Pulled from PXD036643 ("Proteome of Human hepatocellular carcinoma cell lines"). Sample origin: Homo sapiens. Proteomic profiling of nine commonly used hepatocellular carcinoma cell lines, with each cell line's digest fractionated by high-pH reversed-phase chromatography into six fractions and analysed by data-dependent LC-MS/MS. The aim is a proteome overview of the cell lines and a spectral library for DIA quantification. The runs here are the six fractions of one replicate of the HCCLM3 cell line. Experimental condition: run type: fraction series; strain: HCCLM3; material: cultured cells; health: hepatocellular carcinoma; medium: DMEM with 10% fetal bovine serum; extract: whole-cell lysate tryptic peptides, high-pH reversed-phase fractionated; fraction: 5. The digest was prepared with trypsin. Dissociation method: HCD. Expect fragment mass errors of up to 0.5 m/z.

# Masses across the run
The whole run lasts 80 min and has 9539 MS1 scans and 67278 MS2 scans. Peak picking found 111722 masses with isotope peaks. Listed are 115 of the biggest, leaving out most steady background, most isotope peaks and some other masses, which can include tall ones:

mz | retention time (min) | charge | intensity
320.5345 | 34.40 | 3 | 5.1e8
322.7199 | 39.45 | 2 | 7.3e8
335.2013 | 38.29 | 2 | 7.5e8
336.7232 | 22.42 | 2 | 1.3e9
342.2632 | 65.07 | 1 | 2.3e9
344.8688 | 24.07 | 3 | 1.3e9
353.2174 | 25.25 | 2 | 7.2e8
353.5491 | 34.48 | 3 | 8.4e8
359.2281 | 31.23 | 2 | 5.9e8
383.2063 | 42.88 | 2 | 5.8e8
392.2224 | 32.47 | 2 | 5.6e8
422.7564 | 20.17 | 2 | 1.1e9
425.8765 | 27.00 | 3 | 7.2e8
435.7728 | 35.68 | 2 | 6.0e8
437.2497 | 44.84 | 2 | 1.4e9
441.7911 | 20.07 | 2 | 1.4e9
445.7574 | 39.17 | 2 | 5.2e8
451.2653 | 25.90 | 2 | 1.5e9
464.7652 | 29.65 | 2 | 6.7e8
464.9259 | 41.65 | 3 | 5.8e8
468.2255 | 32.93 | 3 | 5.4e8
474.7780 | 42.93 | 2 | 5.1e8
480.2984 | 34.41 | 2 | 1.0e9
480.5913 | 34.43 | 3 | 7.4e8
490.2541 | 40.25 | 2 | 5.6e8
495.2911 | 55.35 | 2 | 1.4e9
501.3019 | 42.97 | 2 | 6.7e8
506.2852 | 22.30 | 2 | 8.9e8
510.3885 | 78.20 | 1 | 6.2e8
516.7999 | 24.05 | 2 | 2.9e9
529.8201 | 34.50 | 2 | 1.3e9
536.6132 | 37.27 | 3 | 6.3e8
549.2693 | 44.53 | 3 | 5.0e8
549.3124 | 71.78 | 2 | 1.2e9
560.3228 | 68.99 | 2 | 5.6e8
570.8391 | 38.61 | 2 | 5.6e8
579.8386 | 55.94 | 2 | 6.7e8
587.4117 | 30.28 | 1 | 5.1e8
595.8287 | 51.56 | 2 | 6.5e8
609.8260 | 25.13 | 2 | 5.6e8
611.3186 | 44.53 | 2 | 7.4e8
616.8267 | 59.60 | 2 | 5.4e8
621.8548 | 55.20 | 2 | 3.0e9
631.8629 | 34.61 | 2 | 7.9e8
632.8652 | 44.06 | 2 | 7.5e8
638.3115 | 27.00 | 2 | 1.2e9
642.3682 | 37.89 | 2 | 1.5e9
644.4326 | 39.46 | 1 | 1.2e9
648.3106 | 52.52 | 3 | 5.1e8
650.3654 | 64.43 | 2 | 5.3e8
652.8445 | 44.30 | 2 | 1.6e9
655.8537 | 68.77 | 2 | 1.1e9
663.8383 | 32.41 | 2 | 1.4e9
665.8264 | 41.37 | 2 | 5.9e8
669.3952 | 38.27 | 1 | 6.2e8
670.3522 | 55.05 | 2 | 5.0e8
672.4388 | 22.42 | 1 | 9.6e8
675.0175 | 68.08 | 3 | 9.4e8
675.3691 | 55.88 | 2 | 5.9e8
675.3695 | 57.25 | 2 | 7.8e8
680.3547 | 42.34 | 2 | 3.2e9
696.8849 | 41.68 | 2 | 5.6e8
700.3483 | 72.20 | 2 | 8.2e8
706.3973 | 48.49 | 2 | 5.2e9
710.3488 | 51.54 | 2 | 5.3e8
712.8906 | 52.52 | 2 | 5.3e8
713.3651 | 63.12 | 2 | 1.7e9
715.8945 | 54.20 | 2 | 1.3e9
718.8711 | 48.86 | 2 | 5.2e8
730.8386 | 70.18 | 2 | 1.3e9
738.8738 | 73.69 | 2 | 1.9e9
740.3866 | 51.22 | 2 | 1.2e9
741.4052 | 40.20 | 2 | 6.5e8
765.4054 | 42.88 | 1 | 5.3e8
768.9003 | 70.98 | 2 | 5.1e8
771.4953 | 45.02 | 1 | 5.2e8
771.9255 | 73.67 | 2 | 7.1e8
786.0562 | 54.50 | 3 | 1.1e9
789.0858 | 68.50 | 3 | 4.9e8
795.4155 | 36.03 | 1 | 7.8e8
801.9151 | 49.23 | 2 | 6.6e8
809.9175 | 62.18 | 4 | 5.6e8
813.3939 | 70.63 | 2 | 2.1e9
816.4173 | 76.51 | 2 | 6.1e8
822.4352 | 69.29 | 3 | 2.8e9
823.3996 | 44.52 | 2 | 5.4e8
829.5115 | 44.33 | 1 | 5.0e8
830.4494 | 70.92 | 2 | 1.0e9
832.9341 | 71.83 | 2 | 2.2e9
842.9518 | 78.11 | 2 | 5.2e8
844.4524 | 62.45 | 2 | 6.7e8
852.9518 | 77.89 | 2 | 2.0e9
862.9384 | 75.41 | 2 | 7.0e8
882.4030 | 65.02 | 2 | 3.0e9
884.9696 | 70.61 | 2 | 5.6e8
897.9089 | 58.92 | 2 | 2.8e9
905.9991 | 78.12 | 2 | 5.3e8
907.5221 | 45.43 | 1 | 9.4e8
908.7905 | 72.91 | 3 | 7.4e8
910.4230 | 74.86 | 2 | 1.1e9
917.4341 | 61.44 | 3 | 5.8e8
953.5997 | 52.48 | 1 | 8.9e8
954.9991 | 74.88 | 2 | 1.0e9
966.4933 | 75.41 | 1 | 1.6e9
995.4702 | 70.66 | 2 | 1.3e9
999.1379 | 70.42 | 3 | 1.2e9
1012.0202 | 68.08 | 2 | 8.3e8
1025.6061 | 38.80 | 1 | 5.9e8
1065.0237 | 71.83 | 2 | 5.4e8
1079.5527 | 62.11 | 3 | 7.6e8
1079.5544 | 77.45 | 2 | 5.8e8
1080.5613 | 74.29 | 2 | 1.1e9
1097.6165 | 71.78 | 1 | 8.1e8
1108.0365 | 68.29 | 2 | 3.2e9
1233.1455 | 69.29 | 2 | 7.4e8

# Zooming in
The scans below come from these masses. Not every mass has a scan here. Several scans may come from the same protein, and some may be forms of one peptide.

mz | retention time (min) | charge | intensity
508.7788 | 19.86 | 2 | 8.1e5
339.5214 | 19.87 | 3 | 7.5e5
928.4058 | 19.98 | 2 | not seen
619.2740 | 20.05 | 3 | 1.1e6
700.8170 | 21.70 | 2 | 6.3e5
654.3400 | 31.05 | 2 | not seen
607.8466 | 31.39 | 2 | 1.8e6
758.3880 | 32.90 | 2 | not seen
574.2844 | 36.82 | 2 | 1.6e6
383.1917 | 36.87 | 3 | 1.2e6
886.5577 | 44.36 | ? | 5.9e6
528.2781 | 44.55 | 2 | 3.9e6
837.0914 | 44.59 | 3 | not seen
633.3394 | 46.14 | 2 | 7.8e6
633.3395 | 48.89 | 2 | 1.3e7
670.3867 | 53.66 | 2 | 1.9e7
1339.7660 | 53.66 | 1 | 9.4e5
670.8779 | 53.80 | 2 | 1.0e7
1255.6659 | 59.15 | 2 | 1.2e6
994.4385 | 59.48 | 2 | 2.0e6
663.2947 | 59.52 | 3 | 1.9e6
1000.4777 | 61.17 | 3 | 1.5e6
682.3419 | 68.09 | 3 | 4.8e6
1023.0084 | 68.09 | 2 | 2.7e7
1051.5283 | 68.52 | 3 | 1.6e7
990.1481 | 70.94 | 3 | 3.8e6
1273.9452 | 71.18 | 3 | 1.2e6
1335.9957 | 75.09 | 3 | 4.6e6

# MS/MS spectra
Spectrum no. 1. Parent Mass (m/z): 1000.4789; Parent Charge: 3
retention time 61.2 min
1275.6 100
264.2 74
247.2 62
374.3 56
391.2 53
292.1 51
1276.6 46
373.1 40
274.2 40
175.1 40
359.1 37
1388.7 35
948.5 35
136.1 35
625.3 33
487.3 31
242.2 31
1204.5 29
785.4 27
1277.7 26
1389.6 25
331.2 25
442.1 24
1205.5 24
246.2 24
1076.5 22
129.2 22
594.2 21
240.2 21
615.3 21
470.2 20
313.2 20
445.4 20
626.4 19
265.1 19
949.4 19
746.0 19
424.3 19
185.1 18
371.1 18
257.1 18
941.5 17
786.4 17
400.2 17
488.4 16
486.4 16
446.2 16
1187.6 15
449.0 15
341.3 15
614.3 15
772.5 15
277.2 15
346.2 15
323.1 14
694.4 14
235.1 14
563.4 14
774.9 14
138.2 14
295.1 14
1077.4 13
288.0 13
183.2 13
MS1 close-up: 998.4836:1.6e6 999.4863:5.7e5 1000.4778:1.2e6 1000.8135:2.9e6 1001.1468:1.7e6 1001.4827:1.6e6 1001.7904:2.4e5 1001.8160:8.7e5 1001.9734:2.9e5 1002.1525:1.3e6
Potential peptides:
1) QYVLQSDGVQQTTYLAQQYC[Carbamidomethyl]HEAIR, probability 0.99
What each peak is:
imm. Y	136.1
y1	175.1
a2	264.2
b2-H2O	274.2
b2	292.1
y5²⁺	313.2
y3-H2O	341.3
y3	359.1
b3-H2O	373.1
b3	391.2
y4-H2O	470.2
b5-H2O	614.3
b5-NH3	615.3
y5	625.3
y6	785.4
y6 13C	786.4
y15²⁺	941.5
y7	948.5
y7 13C	949.4
y8	1076.5
y8 13C	1077.4
y9	1204.5
y9 13C	1205.5
y10	1275.6
y10 13C	1276.6
y11	1388.7
y11 13C	1389.6

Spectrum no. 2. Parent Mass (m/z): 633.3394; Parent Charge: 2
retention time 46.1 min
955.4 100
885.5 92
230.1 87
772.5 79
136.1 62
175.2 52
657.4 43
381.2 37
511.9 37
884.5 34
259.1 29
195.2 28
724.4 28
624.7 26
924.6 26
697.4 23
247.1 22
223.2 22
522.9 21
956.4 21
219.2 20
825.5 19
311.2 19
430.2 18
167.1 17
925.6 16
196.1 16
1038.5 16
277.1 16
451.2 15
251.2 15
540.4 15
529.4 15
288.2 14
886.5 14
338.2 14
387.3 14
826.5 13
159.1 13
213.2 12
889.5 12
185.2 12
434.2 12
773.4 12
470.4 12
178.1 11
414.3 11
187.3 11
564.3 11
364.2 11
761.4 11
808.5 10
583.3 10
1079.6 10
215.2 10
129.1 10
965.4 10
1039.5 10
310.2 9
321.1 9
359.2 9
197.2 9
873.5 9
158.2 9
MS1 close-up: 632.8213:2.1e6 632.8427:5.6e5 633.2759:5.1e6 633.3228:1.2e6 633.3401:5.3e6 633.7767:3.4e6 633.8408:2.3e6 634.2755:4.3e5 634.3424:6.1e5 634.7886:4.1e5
Potential peptides:
1) KTVEAENIFSK, probability 0.95
What each peak is:
y1-H2O	129.1
b2-NH3	213.2
b2	230.1
b3-H2O	311.2
y3-NH3	364.2
y3	381.2
a4	430.2
b5	529.4
b7	772.5
b7 13C	773.4
y7	808.5
b8	885.5
b8 13C	886.5

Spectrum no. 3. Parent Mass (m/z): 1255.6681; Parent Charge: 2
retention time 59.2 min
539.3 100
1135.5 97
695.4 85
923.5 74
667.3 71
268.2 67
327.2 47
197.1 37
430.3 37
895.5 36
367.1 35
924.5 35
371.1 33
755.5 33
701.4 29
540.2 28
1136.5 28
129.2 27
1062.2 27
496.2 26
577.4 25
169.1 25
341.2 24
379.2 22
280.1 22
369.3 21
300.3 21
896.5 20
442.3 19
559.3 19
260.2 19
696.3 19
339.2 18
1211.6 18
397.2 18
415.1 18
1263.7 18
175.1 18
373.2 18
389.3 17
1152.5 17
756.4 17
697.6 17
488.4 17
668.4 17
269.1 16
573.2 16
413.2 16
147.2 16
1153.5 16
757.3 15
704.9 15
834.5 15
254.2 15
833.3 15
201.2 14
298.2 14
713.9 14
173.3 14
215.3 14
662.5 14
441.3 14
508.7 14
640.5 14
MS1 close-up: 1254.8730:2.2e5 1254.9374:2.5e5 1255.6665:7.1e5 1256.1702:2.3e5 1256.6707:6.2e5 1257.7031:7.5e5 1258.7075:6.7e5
Potential peptides:
1) LGRPDGVPMPDKYSLEPVAVELK, probability 0.99
What each peak is:
y1	147.2
y2	260.2
b3	327.2
y3	389.3
y4	488.4
b5	539.3
b5 13C	540.2
y5	559.3
b7	695.4
b7 13C	696.3
y7	755.5
y7 13C	756.4
a9	895.5
b9	923.5
b9 13C	924.5
b11	1135.5
b11 13C	1136.5
b12	1263.7

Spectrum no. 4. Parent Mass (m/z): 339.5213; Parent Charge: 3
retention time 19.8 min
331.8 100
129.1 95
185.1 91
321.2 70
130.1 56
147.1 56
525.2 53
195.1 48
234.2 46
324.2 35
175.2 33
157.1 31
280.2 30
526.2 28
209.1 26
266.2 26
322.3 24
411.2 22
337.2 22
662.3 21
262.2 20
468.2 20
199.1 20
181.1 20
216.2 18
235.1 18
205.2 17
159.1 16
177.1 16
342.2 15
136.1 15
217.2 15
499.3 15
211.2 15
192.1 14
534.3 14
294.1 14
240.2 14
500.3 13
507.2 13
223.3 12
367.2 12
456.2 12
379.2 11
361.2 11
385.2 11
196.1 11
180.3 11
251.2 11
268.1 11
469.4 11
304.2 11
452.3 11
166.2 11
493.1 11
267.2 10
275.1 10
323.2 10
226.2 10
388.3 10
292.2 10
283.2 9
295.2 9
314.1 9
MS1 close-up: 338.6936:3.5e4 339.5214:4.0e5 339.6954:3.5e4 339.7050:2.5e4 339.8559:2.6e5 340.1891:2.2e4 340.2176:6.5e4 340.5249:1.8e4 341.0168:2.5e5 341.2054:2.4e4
Potential peptides:
1) VIAAHGFSSK, probability 0.99
What each peak is:
y1-H2O	129.1
y1	147.1
a2	185.1
b2-H2O	195.1
y2	234.2
b3-H2O or b6-H2O²⁺	266.2
y3-NH3	304.2
y3	321.2
y6²⁺	331.8
b4-H2O	337.2
y7²⁺	367.2
y4	468.2
y5	525.2
y6	662.3

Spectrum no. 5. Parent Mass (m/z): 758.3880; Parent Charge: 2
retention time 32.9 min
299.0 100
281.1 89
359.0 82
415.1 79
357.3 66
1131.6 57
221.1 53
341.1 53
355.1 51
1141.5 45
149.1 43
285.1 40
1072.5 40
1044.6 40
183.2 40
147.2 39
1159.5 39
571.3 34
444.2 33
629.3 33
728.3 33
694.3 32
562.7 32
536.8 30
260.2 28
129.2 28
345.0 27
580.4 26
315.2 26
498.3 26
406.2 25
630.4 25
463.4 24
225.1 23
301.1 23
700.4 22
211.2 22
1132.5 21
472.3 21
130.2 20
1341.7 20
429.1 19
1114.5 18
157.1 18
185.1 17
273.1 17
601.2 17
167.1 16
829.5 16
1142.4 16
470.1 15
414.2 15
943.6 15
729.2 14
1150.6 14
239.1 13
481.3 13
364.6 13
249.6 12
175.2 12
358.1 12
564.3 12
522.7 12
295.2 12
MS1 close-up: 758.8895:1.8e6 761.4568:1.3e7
Potential peptides:
1) RGFHMVTNESPLK, probability 0.99
What each peak is:
a1 or y1-H2O	129.2
y1	147.2
y2	260.2
y3	357.3
y3 13C	358.1
y4	444.2
b8²⁺	472.3
b4-NH3	481.3
b4	498.3
b9²⁺	536.8
b10²⁺	580.4
a5	601.2
b5	629.3
a6	700.4
b6	728.3
b6 13C	729.2
b7	829.5
b8	943.6
b9	1072.5
b10-H2O	1141.5
b10-H2O 13C	1142.4
b10	1159.5
y12-H2O or a12	1341.7

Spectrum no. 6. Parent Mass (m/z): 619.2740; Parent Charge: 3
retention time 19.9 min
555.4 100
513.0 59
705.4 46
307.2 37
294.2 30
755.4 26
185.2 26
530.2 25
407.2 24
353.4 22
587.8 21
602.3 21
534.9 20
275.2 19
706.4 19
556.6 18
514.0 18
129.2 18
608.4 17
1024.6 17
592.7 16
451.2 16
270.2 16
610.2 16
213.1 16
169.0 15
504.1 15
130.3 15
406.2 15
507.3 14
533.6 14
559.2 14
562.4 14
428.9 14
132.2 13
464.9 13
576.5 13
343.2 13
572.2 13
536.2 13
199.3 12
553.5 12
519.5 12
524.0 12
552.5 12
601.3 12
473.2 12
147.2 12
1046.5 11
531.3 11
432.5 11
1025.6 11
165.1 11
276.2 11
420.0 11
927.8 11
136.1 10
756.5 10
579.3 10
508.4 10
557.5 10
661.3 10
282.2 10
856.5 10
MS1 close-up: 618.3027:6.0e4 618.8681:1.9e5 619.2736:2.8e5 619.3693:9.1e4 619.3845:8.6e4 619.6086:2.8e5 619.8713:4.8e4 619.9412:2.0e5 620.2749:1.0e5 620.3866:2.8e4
Potential peptides:
1) NC[Carbamidomethyl]NFHHGFHPTTVC[Carbamidomethyl]K, probability 0.99
What each peak is:
y1	147.2
b2	275.2
y2	307.2
y6²⁺	353.4
y3	406.2
y4	507.3
y9²⁺	524.0
b4	536.2
b9²⁺	576.5
y10²⁺	592.7
y5	608.4
y6	705.4
y6 13C	706.4
y9	1046.5

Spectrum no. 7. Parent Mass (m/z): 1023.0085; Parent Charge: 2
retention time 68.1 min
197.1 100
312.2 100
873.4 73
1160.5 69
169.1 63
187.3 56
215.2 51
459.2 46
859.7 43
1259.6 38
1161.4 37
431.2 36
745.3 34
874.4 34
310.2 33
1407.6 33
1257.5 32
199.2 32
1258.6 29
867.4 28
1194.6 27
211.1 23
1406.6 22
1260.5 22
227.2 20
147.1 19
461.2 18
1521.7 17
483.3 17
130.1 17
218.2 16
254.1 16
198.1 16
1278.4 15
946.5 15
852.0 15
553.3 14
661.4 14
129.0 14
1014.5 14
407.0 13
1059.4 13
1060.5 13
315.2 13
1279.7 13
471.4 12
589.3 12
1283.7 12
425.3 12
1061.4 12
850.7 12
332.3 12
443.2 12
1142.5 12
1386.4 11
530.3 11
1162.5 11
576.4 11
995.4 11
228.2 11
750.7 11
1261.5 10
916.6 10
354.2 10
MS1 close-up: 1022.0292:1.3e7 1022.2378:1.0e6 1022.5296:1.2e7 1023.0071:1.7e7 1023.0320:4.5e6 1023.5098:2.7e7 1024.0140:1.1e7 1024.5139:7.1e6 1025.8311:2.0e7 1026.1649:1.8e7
Potential peptides:
1) ITLPVDFVTADKFDENAK plus a sodium ion in place of a proton (+21.982 Da), site not determined, probability 0.90
What each peak is:
y1-H2O	129.0
y1-NH3	130.1
y1	147.1
a2	187.3
b2-H2O	197.1
b2	215.2
y2	218.2
b3-H2O	310.2
y3-NH3	315.2
y3	332.3
b4	425.3
y4-H2O	443.2
y4	461.2
y9²⁺	530.3
y5	576.4
y15²⁺	859.7
y9	1059.4
y10-H2O	1142.5
y10	1160.5
y10 13C	1161.4
b11	1194.6
y11	1259.6
y11 13C	1260.5
y12	1406.6
y13	1521.7

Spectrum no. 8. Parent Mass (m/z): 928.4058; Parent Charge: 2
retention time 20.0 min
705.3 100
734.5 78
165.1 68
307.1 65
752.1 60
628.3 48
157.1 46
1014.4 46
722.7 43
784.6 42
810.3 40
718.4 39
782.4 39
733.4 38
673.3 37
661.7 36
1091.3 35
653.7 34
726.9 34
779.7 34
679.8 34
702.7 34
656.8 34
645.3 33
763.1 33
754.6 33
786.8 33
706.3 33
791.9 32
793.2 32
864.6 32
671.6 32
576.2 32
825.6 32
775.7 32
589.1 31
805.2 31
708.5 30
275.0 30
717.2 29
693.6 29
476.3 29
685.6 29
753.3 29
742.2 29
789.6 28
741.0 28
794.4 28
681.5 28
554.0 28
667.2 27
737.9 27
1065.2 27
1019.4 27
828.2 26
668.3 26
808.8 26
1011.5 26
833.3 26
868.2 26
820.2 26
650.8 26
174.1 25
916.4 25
Same neutral mass as scan 6, at another charge and at about the same time. Recurring here: that scan's b2, y2 and y6.
Potential peptides:
1) NC[Carbamidomethyl]NFHHGFHPTTVC[Carbamidomethyl]K, probability 0.98
What each peak is:
b2	275.0
y2	307.1
b5	673.3
y6	705.3
y6 13C	706.3
y12²⁺	734.5
b6	810.3
b8	1014.4

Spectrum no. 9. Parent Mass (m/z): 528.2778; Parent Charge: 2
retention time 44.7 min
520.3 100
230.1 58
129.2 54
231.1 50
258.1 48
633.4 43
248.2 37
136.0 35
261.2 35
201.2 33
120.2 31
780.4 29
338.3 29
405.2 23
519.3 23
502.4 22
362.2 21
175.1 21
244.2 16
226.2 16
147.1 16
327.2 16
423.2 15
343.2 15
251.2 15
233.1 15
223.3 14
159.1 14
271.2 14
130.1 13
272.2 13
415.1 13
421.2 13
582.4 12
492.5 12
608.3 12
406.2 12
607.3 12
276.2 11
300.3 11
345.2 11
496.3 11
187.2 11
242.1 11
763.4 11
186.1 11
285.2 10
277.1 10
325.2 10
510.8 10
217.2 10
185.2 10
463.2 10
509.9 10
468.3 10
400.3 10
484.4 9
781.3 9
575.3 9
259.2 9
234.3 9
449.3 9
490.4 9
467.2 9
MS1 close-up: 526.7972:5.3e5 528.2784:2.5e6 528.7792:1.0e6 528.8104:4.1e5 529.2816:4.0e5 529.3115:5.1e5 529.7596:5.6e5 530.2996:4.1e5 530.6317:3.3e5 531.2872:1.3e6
Potential peptides:
1) QFFLGTTNK, probability 0.99
What each peak is:
imm. F	120.2
y1-H2O	129.2
y1	147.1
y2-NH3	244.2
a2	248.2
b2-H2O	258.1
y2	261.2
b2	276.2
y3-NH3	345.2
y3	362.2
b3-H2O	405.2
b3	423.2
y4	463.2
y5	520.3
b5-H2O	575.3
y6	633.4
y7-NH3	763.4
y7	780.4
y7 13C	781.3

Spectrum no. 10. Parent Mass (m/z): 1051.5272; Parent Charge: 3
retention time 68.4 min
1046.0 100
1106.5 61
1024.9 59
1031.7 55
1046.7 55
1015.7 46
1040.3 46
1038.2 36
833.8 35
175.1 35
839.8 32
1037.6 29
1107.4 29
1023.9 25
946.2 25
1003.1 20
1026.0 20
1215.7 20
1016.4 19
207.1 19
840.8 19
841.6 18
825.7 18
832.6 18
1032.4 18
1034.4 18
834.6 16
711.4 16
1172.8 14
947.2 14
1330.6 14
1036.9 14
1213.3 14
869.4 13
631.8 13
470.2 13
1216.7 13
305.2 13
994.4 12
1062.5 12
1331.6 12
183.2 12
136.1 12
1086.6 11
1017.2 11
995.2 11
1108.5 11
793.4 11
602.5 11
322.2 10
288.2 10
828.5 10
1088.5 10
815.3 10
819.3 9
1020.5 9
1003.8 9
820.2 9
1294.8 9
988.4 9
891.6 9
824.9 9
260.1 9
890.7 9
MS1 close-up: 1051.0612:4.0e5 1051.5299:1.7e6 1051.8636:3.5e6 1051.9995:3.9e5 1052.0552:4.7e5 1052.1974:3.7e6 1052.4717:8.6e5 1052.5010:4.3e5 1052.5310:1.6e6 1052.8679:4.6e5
Potential peptides:
1) SFGTEDRPTDRPIPPRDEVFEYIIFR, probability 0.90
What each peak is:
imm. Y	136.1
y1	175.1
a2	207.1
y2-NH3	305.2
y2	322.2
b11²⁺	631.8
y5	711.4
b7	793.4
b15²⁺	833.8
y20³⁺	839.8
b22³⁺	869.4
y15²⁺	946.2
b18²⁺	1034.4
p-H2O³⁺	1046.0
y8	1086.6
b10-H2O	1088.5
b10	1106.5
b10 13C	1107.4
y9	1215.7
y9 13C	1216.7
y10	1330.6
y10 13C	1331.6

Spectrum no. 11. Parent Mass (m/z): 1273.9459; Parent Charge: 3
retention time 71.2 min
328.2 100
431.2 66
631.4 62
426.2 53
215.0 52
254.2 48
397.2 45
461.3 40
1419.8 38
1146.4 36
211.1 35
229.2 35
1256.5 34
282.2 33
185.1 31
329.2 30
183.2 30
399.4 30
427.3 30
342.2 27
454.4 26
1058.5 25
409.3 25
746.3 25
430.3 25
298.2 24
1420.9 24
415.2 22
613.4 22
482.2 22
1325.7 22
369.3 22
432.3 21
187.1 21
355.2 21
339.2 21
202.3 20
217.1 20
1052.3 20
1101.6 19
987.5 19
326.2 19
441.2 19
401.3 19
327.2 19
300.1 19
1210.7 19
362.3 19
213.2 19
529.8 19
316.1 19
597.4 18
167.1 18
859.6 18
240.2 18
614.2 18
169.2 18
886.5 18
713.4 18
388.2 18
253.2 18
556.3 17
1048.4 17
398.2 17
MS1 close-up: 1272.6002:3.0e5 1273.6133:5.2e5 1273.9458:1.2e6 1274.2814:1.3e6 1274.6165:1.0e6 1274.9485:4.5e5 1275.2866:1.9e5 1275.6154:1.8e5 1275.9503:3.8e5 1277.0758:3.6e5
Potential peptides:
1) VDLVSFPSSPIMVDNDSSGTSDKDHSEILDGISNIK as its M+1 isotope, probability 0.90
What each peak is:
a2	187.1
b2	215.0
a3	300.1
b3	328.2
b4-H2O	409.3
y8²⁺	430.3
y4	461.3
y5-H2O	556.3
y6-H2O	613.4
y6	631.4
y7	746.3
y8	859.6
b28³⁺	987.5
y20²⁺	1052.3
y10	1101.6
y12	1325.7

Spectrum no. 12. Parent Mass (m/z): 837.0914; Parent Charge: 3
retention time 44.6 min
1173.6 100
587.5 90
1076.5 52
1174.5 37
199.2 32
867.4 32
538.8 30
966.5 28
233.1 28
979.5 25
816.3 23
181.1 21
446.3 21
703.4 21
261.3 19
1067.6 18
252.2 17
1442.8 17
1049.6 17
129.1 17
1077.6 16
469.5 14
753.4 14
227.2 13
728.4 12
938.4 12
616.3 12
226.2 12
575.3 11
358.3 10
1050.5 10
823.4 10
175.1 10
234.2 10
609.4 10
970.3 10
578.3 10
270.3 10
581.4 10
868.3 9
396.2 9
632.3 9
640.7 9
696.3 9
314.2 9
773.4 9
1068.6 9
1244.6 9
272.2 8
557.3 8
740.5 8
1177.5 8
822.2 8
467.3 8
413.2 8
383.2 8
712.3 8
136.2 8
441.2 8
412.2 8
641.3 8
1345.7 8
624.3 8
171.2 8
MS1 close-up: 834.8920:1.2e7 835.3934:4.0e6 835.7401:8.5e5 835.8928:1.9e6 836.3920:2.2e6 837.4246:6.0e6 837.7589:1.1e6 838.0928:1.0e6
Potential peptides:
1) LLSASHSGNVTPTAPPYLQESSPR, probability 0.99
What each peak is:
imm. Y	136.2
y3-H2O²⁺	171.2
y1	175.1
a2	199.2
b2	227.2
y2	272.2
b3	314.2
y4	446.3
y9²⁺	538.8
y5-H2O	557.3
y5	575.3
y10²⁺	587.5
b6	609.4
b13-H2O²⁺	624.3
b7	696.3
y6	703.4
b8	753.4
y7	816.3
y15²⁺	822.2
b9	867.4
b9 13C	868.3
b10	966.5
y8	979.5
b11-H2O	1049.6
b11-H2O 13C	1050.5
y9	1076.5
y9 13C	1077.6
y10	1173.6
y10 13C	1174.5
y11	1244.6
y12	1345.7
y13	1442.8

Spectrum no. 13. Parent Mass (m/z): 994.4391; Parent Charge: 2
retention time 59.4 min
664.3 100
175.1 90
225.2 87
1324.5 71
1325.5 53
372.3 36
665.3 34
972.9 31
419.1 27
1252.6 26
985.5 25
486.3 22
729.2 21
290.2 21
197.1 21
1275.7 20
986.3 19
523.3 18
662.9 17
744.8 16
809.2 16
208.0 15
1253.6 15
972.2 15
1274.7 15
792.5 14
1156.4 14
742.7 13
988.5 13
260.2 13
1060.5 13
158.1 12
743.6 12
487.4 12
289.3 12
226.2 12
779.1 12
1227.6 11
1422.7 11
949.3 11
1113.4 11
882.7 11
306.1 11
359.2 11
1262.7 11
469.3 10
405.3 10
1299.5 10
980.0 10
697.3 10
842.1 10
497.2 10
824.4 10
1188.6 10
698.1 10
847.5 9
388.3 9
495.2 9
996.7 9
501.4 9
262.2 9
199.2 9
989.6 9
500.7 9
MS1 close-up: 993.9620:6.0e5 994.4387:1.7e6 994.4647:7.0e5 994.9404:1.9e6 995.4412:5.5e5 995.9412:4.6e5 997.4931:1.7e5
Potential peptides:
1) SHFEQWGTLTDC[Carbamidomethyl]VVMR with a sodium ion in place of a proton (+21.982 Da) (unlocalised), probability 0.90
What each peak is:
y1-NH3	158.1
y1	175.1
a2	197.1
b2	225.2
y2	306.1
b3	372.3
y3-NH3	388.3
y3	405.3
y4-H2O	486.3
b4	501.4
b11²⁺	662.9
y5	664.3
y5 13C	665.3
b13²⁺	792.5
y13²⁺	809.2
b14²⁺	842.1
y14²⁺	882.7
p-H2O²⁺	985.5
y10-NH3	1156.4
b11	1324.5
b11 13C	1325.5

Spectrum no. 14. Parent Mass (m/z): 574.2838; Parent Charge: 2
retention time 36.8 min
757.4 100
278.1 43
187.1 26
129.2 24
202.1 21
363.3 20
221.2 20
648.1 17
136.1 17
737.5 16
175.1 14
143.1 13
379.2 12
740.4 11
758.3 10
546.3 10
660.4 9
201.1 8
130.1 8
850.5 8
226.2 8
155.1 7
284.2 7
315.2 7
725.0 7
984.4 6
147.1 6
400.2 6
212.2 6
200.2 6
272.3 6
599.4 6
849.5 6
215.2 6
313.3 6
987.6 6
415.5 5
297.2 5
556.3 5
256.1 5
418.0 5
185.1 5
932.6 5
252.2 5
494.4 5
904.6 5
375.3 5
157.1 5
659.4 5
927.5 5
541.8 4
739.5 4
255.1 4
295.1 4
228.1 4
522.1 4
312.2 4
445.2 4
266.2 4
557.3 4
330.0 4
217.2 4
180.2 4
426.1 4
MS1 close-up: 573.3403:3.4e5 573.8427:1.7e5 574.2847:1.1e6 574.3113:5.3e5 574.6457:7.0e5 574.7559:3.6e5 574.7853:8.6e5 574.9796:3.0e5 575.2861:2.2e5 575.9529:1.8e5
Potential peptides:
1) YGGIPNFSHR, probability 0.99
What each peak is:
y1-H2O	157.1
y1	175.1
b2	221.2
b3	278.1
y2-NH3	295.1
y2	312.2
a4	363.3
y6²⁺	379.2
y4	546.3
y5	660.4
y6-NH3	740.4
y6	757.4
y6 13C	758.3
y8	927.5
y9	984.4

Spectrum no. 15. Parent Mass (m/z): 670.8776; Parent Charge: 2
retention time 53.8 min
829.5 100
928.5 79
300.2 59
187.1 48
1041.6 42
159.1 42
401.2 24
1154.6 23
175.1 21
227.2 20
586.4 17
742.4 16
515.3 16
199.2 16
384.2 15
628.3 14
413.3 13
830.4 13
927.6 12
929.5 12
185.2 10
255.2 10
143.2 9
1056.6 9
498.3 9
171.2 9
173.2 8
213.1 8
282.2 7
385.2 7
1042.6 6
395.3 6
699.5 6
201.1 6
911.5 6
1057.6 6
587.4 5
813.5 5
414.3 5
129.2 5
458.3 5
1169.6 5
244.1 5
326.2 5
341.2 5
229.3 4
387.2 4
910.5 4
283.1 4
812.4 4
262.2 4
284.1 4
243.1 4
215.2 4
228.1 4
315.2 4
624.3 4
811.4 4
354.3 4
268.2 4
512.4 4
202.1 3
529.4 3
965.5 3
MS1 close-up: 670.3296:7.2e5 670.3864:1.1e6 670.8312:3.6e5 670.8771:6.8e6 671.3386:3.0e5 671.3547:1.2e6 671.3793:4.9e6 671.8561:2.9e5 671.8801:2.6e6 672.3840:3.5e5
Potential peptides:
1) AVLEN[Deamidated]NLGAAVLR, probability 0.95
What each peak is:
a2	143.2
b2	171.2
y1	175.1
y3	387.2
b4-H2O	395.3
b4	413.3
b4 13C	414.3
y4	458.3
y5-NH3	512.4
y5	529.4
y6	586.4
y6 13C	587.4
b6-H2O	624.3
y7	699.5
b8	812.4
y8	813.5
y9-H2O	910.5
y9-NH3	911.5
y9	928.5
y9 13C	929.5

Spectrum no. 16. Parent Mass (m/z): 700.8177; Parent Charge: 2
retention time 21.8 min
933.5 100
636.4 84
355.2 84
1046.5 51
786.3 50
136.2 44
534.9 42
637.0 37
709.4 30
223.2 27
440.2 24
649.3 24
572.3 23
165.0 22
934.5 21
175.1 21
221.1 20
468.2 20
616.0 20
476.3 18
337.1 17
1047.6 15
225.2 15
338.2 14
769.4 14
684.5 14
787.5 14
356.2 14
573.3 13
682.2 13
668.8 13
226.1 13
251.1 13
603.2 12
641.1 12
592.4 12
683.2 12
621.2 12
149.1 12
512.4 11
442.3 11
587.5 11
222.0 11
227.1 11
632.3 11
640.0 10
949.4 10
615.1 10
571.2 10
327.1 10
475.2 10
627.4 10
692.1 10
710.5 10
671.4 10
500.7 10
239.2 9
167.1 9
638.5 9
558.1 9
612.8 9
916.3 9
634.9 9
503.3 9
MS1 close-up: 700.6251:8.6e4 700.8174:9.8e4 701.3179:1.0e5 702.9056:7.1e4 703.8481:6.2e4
Potential peptides:
1) C[Carbamidomethyl]GHLFHNSC[Carbamidomethyl]LR, probability 0.99
What each peak is:
y1	175.1
a3	327.1
b3-H2O	337.1
b3	355.2
b3 13C	356.2
a4	440.2
b4	468.2
y9²⁺	592.4
y5-NH3	632.3
y5	649.3
y6	786.3
y6 13C	787.5
y7	933.5
y7 13C	934.5
y8	1046.5
y8 13C	1047.6

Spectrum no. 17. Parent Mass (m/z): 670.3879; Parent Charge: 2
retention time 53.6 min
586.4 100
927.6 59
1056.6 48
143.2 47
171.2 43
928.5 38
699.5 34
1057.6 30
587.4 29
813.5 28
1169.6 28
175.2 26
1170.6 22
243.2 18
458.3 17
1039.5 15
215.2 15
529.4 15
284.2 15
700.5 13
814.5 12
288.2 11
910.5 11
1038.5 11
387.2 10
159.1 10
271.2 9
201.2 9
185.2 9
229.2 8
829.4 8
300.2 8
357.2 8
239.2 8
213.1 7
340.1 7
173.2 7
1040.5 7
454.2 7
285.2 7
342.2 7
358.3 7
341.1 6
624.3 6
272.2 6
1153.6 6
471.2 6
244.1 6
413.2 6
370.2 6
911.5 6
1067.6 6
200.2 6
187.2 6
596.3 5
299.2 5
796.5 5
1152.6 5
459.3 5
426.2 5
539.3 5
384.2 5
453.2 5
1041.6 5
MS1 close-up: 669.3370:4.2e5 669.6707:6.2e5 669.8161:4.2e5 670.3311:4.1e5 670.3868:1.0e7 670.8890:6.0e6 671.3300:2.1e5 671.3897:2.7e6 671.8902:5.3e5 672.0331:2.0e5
Relative to scan 15, this peptide measures about 0.98 Da lighter. Recurring here: that scan's b4, y1, y3, y4, y5, y6, y7 and y8.
Potential peptides:
1) AVLENNLGAAVLR, probability 0.99
What each peak is:
a2	143.2
b2	171.2
y1	175.2
y2-NH3	271.2
b3	284.2
y2	288.2
y3-NH3	370.2
y3	387.2
b4	413.2
y4	458.3
y4 13C	459.3
y5	529.4
y6	586.4
y6 13C	587.4
b6-NH3	624.3
y7	699.5
y7 13C	700.5
y8-NH3	796.5
y8	813.5
y8 13C	814.5
y9-NH3	910.5
y9-NH3 13C	911.5
y9	927.6
y9 13C	928.5
y10-H2O	1038.5
y10-NH3	1039.5
y10-NH3 13C	1040.5
y10	1056.6
y10 13C	1057.6
y11-NH3	1152.6
y11	1169.6
y11 13C	1170.6

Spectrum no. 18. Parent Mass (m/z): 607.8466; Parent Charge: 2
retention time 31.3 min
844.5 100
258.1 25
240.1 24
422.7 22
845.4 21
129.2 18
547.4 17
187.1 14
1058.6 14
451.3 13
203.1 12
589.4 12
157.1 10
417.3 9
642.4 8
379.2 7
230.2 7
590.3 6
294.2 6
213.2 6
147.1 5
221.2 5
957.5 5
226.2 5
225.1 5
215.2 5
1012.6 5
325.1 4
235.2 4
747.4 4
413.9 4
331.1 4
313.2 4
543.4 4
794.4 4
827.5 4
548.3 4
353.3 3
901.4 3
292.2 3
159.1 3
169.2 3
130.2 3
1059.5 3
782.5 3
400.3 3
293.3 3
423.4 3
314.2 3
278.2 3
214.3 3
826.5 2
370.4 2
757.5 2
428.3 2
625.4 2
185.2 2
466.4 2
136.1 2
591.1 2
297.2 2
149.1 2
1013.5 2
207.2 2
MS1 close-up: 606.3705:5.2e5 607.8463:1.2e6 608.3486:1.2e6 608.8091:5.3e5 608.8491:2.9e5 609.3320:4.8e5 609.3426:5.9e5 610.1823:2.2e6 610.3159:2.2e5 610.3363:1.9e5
Potential peptides:
1) GVTIPYRPKPS, probability 0.99
What each peak is:
a2	129.2
imm. Y	136.1
b2	157.1
y2	203.1
a3	230.2
b3-H2O	240.1
b3	258.1
y3-H2O	313.2
y3	331.1
b4-H2O	353.3
y7²⁺	422.7
y4	428.3
b5-NH3	451.3
y6	747.4
y7-H2O	826.5
y7-NH3	827.5
y7	844.5
y7 13C	845.4
y8	957.5
b9	1012.6
b9 13C	1013.5
y9	1058.6
y9 13C	1059.5

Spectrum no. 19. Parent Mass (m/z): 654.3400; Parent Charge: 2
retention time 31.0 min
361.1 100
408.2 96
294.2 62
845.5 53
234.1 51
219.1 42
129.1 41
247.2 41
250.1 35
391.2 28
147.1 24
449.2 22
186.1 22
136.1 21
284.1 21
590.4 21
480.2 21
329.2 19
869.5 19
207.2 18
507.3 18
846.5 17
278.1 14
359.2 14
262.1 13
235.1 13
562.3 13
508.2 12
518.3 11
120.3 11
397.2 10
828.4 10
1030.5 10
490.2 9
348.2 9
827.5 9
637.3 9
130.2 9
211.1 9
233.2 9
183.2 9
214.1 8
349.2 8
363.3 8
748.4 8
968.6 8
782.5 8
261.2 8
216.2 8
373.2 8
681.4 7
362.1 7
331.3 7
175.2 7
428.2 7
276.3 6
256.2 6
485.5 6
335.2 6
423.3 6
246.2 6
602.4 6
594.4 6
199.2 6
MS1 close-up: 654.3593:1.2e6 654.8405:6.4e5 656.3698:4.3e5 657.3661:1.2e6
Potential peptides:
1) NYGKPWLTNSK, probability 0.99
What each peak is:
y1-H2O	129.1
imm. Y	136.1
y1	147.1
y2-H2O	216.2
y2	234.1
a2	250.1
b2-NH3	261.2
b2	278.1
y3-NH3	331.3
b3	335.2
y3	348.2
y7²⁺	423.3
y4	449.2
y5	562.3
y6	748.4
y7-H2O	827.5
y7	845.5
y7 13C	846.5
y9	1030.5

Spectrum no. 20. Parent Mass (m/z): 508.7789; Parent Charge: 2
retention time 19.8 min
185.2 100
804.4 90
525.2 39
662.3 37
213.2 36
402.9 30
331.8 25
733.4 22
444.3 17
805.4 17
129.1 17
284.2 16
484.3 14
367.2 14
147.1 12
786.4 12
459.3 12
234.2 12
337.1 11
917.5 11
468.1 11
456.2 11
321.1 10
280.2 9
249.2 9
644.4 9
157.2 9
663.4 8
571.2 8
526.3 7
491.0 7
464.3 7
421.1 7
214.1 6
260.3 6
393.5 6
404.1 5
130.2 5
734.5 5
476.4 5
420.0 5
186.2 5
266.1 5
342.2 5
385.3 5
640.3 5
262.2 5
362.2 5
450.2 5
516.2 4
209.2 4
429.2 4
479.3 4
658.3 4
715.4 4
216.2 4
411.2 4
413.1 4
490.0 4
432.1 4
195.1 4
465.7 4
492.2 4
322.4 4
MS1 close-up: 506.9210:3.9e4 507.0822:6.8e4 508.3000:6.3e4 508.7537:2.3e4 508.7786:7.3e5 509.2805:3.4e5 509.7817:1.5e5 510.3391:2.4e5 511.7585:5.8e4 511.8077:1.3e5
The same neutral mass as scan 4, at another charge and at about the same time. The peaks in common include scan 4's y1, y2, y3, y4, y5, y6, y6²⁺ and y7²⁺.
Potential peptides:
1) VIAAHGFSSK, probability 0.99
What each peak is:
y1-H2O	129.1
y1	147.1
a2	185.2
b2-H2O	195.1
b2	213.2
y2-H2O	216.2
y2	234.2
b3	284.2
y3	321.1
y6²⁺	331.8
b4-H2O	337.1
y7²⁺	367.2
y8²⁺	402.9
y9²⁺	459.3
a5	464.3
y4	468.1
y5	525.2
y5 13C	526.3
y6-H2O	644.4
y6	662.3
y6 13C	663.4
y7-H2O	715.4
y7	733.4
y7 13C	734.5
y8-H2O	786.4
y8	804.4
y8 13C	805.4
y9	917.5

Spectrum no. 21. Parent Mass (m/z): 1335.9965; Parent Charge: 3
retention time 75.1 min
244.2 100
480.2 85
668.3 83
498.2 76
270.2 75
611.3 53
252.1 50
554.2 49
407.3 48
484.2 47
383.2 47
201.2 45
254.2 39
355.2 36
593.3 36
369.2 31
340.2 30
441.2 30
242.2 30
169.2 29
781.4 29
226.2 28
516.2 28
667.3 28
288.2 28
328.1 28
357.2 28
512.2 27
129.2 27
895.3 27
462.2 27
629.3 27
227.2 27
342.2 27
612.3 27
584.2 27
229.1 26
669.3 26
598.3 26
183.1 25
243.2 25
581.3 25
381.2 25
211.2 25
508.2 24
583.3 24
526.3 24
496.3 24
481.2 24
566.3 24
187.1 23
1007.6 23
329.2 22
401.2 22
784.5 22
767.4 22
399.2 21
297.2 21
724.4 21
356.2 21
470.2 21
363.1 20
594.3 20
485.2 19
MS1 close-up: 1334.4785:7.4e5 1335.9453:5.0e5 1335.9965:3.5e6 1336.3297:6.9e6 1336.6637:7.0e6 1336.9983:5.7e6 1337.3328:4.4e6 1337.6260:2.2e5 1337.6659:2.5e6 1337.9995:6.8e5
Potential peptides:
1) EVEGTLLQPATVDNWSQIQSFEAKPDDLLIC[Carbamidomethyl]TYPK, probability 0.90
What each peak is:
a2	201.2
b2-H2O	211.2
y2-H2O	226.2
b2	229.1
y2	244.2
b3-H2O	340.2
y3	407.3
b5-H2O	498.2
y4	508.2
b5	516.2
b6-H2O	611.3
b6-H2O 13C	612.3
b6	629.3
y5	668.3
y5 13C	669.3
b7-H2O	724.4
y13²⁺	767.4
y6	781.4
y8	1007.6

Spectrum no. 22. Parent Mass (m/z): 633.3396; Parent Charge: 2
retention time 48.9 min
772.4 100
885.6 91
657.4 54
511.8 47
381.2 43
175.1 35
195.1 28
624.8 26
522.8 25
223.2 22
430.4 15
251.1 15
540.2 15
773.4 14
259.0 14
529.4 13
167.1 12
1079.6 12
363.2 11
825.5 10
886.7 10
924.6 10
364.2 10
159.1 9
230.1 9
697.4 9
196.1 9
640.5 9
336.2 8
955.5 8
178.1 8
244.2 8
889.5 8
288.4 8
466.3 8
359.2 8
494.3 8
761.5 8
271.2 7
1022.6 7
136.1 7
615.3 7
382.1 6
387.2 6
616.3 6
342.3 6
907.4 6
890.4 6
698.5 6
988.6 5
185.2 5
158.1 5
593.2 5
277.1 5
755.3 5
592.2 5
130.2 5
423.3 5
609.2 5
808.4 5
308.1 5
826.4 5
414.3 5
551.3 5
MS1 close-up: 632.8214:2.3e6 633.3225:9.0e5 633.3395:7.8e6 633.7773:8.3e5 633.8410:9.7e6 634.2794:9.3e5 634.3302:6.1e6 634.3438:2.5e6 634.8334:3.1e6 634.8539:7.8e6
Same precursor as scan 2, but 3 min later. Recurring here: scan 2's b2, b5, b7, b8, y3 and y7.
Potential peptides:
1) KTVEAENIFSK, probability 0.80
What each peak is:
y1-NH3	130.2
b2	230.1
y3-H2O	363.2
y3	381.2
y3 13C	382.1
a4	430.4
y4	494.3
b5	529.4
b6-H2O	640.5
b7-NH3	755.3
b7	772.4
b7 13C	773.4
y7	808.4
b8	885.6
b8 13C	886.7

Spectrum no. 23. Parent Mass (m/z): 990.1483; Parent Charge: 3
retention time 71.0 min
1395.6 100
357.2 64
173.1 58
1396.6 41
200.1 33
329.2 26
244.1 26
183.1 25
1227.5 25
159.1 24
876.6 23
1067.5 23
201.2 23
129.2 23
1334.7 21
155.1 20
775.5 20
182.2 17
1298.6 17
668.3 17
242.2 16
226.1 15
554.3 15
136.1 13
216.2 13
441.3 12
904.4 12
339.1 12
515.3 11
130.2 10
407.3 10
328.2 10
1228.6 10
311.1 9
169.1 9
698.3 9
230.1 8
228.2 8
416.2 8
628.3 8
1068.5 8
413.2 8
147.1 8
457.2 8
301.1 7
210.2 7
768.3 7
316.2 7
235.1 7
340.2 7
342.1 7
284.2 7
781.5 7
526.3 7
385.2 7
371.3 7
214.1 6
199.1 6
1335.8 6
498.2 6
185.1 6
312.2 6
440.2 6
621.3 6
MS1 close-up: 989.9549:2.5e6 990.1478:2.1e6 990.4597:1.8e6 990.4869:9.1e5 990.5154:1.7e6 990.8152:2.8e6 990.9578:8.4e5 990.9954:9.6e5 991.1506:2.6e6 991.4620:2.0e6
Relative to scan 21, this peptide measures about 1037.54 Da lighter. Shared peaks include that scan's y2, y3, y5 and y6.
Potential peptides:
1) TVDNWSQIQSFEAKPDDLLIC[Carbamidomethyl]TYPK, probability 0.90
What each peak is:
y1-H2O	129.2
imm. Y	136.1
y1	147.1
imm. W	159.1
a2	173.1
b2-H2O	183.1
y2-H2O	226.1
y2	244.1
b3	316.2
y3	407.3
b4-NH3	413.2
b7²⁺	416.2
y5	668.3
y6	781.5
y7-H2O	876.6
y11	1334.7
y11 13C	1335.8

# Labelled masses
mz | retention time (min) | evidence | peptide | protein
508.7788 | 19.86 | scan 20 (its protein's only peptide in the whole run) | VIAAHGFSSK | B3GALNT1 (rests on one peptide)
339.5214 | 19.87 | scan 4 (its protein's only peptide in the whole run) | VIAAHGFSSK | B3GALNT1 (rests on one peptide)
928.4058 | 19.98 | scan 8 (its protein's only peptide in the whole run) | NC[Carbamidomethyl]NFHHGFHPTTVC[Carbamidomethyl]K | SMAD5 (rests on one peptide)
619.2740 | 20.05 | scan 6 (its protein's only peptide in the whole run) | NC[Carbamidomethyl]NFHHGFHPTTVC[Carbamidomethyl]K | SMAD5 (rests on one peptide)
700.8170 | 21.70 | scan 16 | C[Carbamidomethyl]GHLFHNSC[Carbamidomethyl]LR | AMFR
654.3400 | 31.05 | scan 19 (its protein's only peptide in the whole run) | NYGKPWLTNSK | DST (rests on one peptide)
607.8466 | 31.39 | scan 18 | GVTIPYRPKPS | PCBP2
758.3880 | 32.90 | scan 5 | RGFHMVTNESPLK | UBE3A
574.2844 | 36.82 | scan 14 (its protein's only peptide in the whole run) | YGGIPNFSHR | TGS1 (rests on one peptide)
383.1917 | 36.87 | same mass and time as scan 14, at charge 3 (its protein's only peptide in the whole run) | YGGIPNFSHR | TGS1 (rests on one peptide)
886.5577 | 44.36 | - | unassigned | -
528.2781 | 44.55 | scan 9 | QFFLGTTNK | ARMC1
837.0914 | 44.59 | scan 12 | LLSASHSGNVTPTAPPYLQESSPR | PIP4P2
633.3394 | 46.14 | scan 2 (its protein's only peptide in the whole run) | KTVEAENIFSK | RAD51AP2 (rests on one peptide)
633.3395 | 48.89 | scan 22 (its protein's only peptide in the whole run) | KTVEAENIFSK (uncertain) | RAD51AP2, if the peptide is right (rests on one peptide)
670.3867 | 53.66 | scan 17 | AVLENNLGAAVLR | MAT2B
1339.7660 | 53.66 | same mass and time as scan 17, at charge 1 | AVLENNLGAAVLR | MAT2B
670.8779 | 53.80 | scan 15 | AVLEN[Deamidated]NLGAAVLR | MAT2B
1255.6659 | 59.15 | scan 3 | LGRPDGVPMPDKYSLEPVAVELK | PGK1
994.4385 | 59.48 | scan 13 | SHFEQWGTLTDC[Carbamidomethyl]VVMR, carrying a sodium ion in place of a proton (+21.982 Da) at an undetermined site | HNRNPA1 (or a close relative)
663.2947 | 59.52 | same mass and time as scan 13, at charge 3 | SHFEQWGTLTDC[Carbamidomethyl]VVMR with a sodium ion in place of a proton (+21.982 Da) (unlocalised) | HNRNPA1 (or a close relative)
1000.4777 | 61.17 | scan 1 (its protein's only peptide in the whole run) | QYVLQSDGVQQTTYLAQQYC[Carbamidomethyl]HEAIR | PDSS1 (rests on one peptide)
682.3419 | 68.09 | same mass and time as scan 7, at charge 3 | ITLPVDFVTADKFDENAK with a sodium ion in place of a proton (+21.982 Da) (unlocalised) | PGK1
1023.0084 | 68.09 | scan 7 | ITLPVDFVTADKFDENAK plus a sodium ion in place of a proton (+21.982 Da), site not determined | PGK1
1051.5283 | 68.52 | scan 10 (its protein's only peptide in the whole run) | SFGTEDRPTDRPIPPRDEVFEYIIFR | LSM14A (rests on one peptide)
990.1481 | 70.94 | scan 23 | TVDNWSQIQSFEAKPDDLLIC[Carbamidomethyl]TYPK | SULT1C2
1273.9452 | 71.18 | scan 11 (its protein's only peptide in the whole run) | VDLVSFPSSPIMVDNDSSGTSDKDHSEILDGISNIK as its M+1 isotope | TGS1 (rests on one peptide)
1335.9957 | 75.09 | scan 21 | EVEGTLLQPATVDNWSQIQSFEAKPDDLLIC[Carbamidomethyl]TYPK | SULT1C2

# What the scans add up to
- Scans 3 and 7: 2 peptides of Phosphoglycerate kinase 1 (PGK1, P00558). These scans cover residues 64-86 and 280-297 of its 417 residues.
- Scans 11 and 14: 2 peptides of Trimethylguanosine synthase (TGS1, Q96RS0). These scans cover residues 290-325 and 457-466 of its 853 residues.
- Scans 21 and 23: 2 peptides of Sulfotransferase 1C2 (SULT1C2, O00338). These scans cover residues 15-49 of its 296 residues.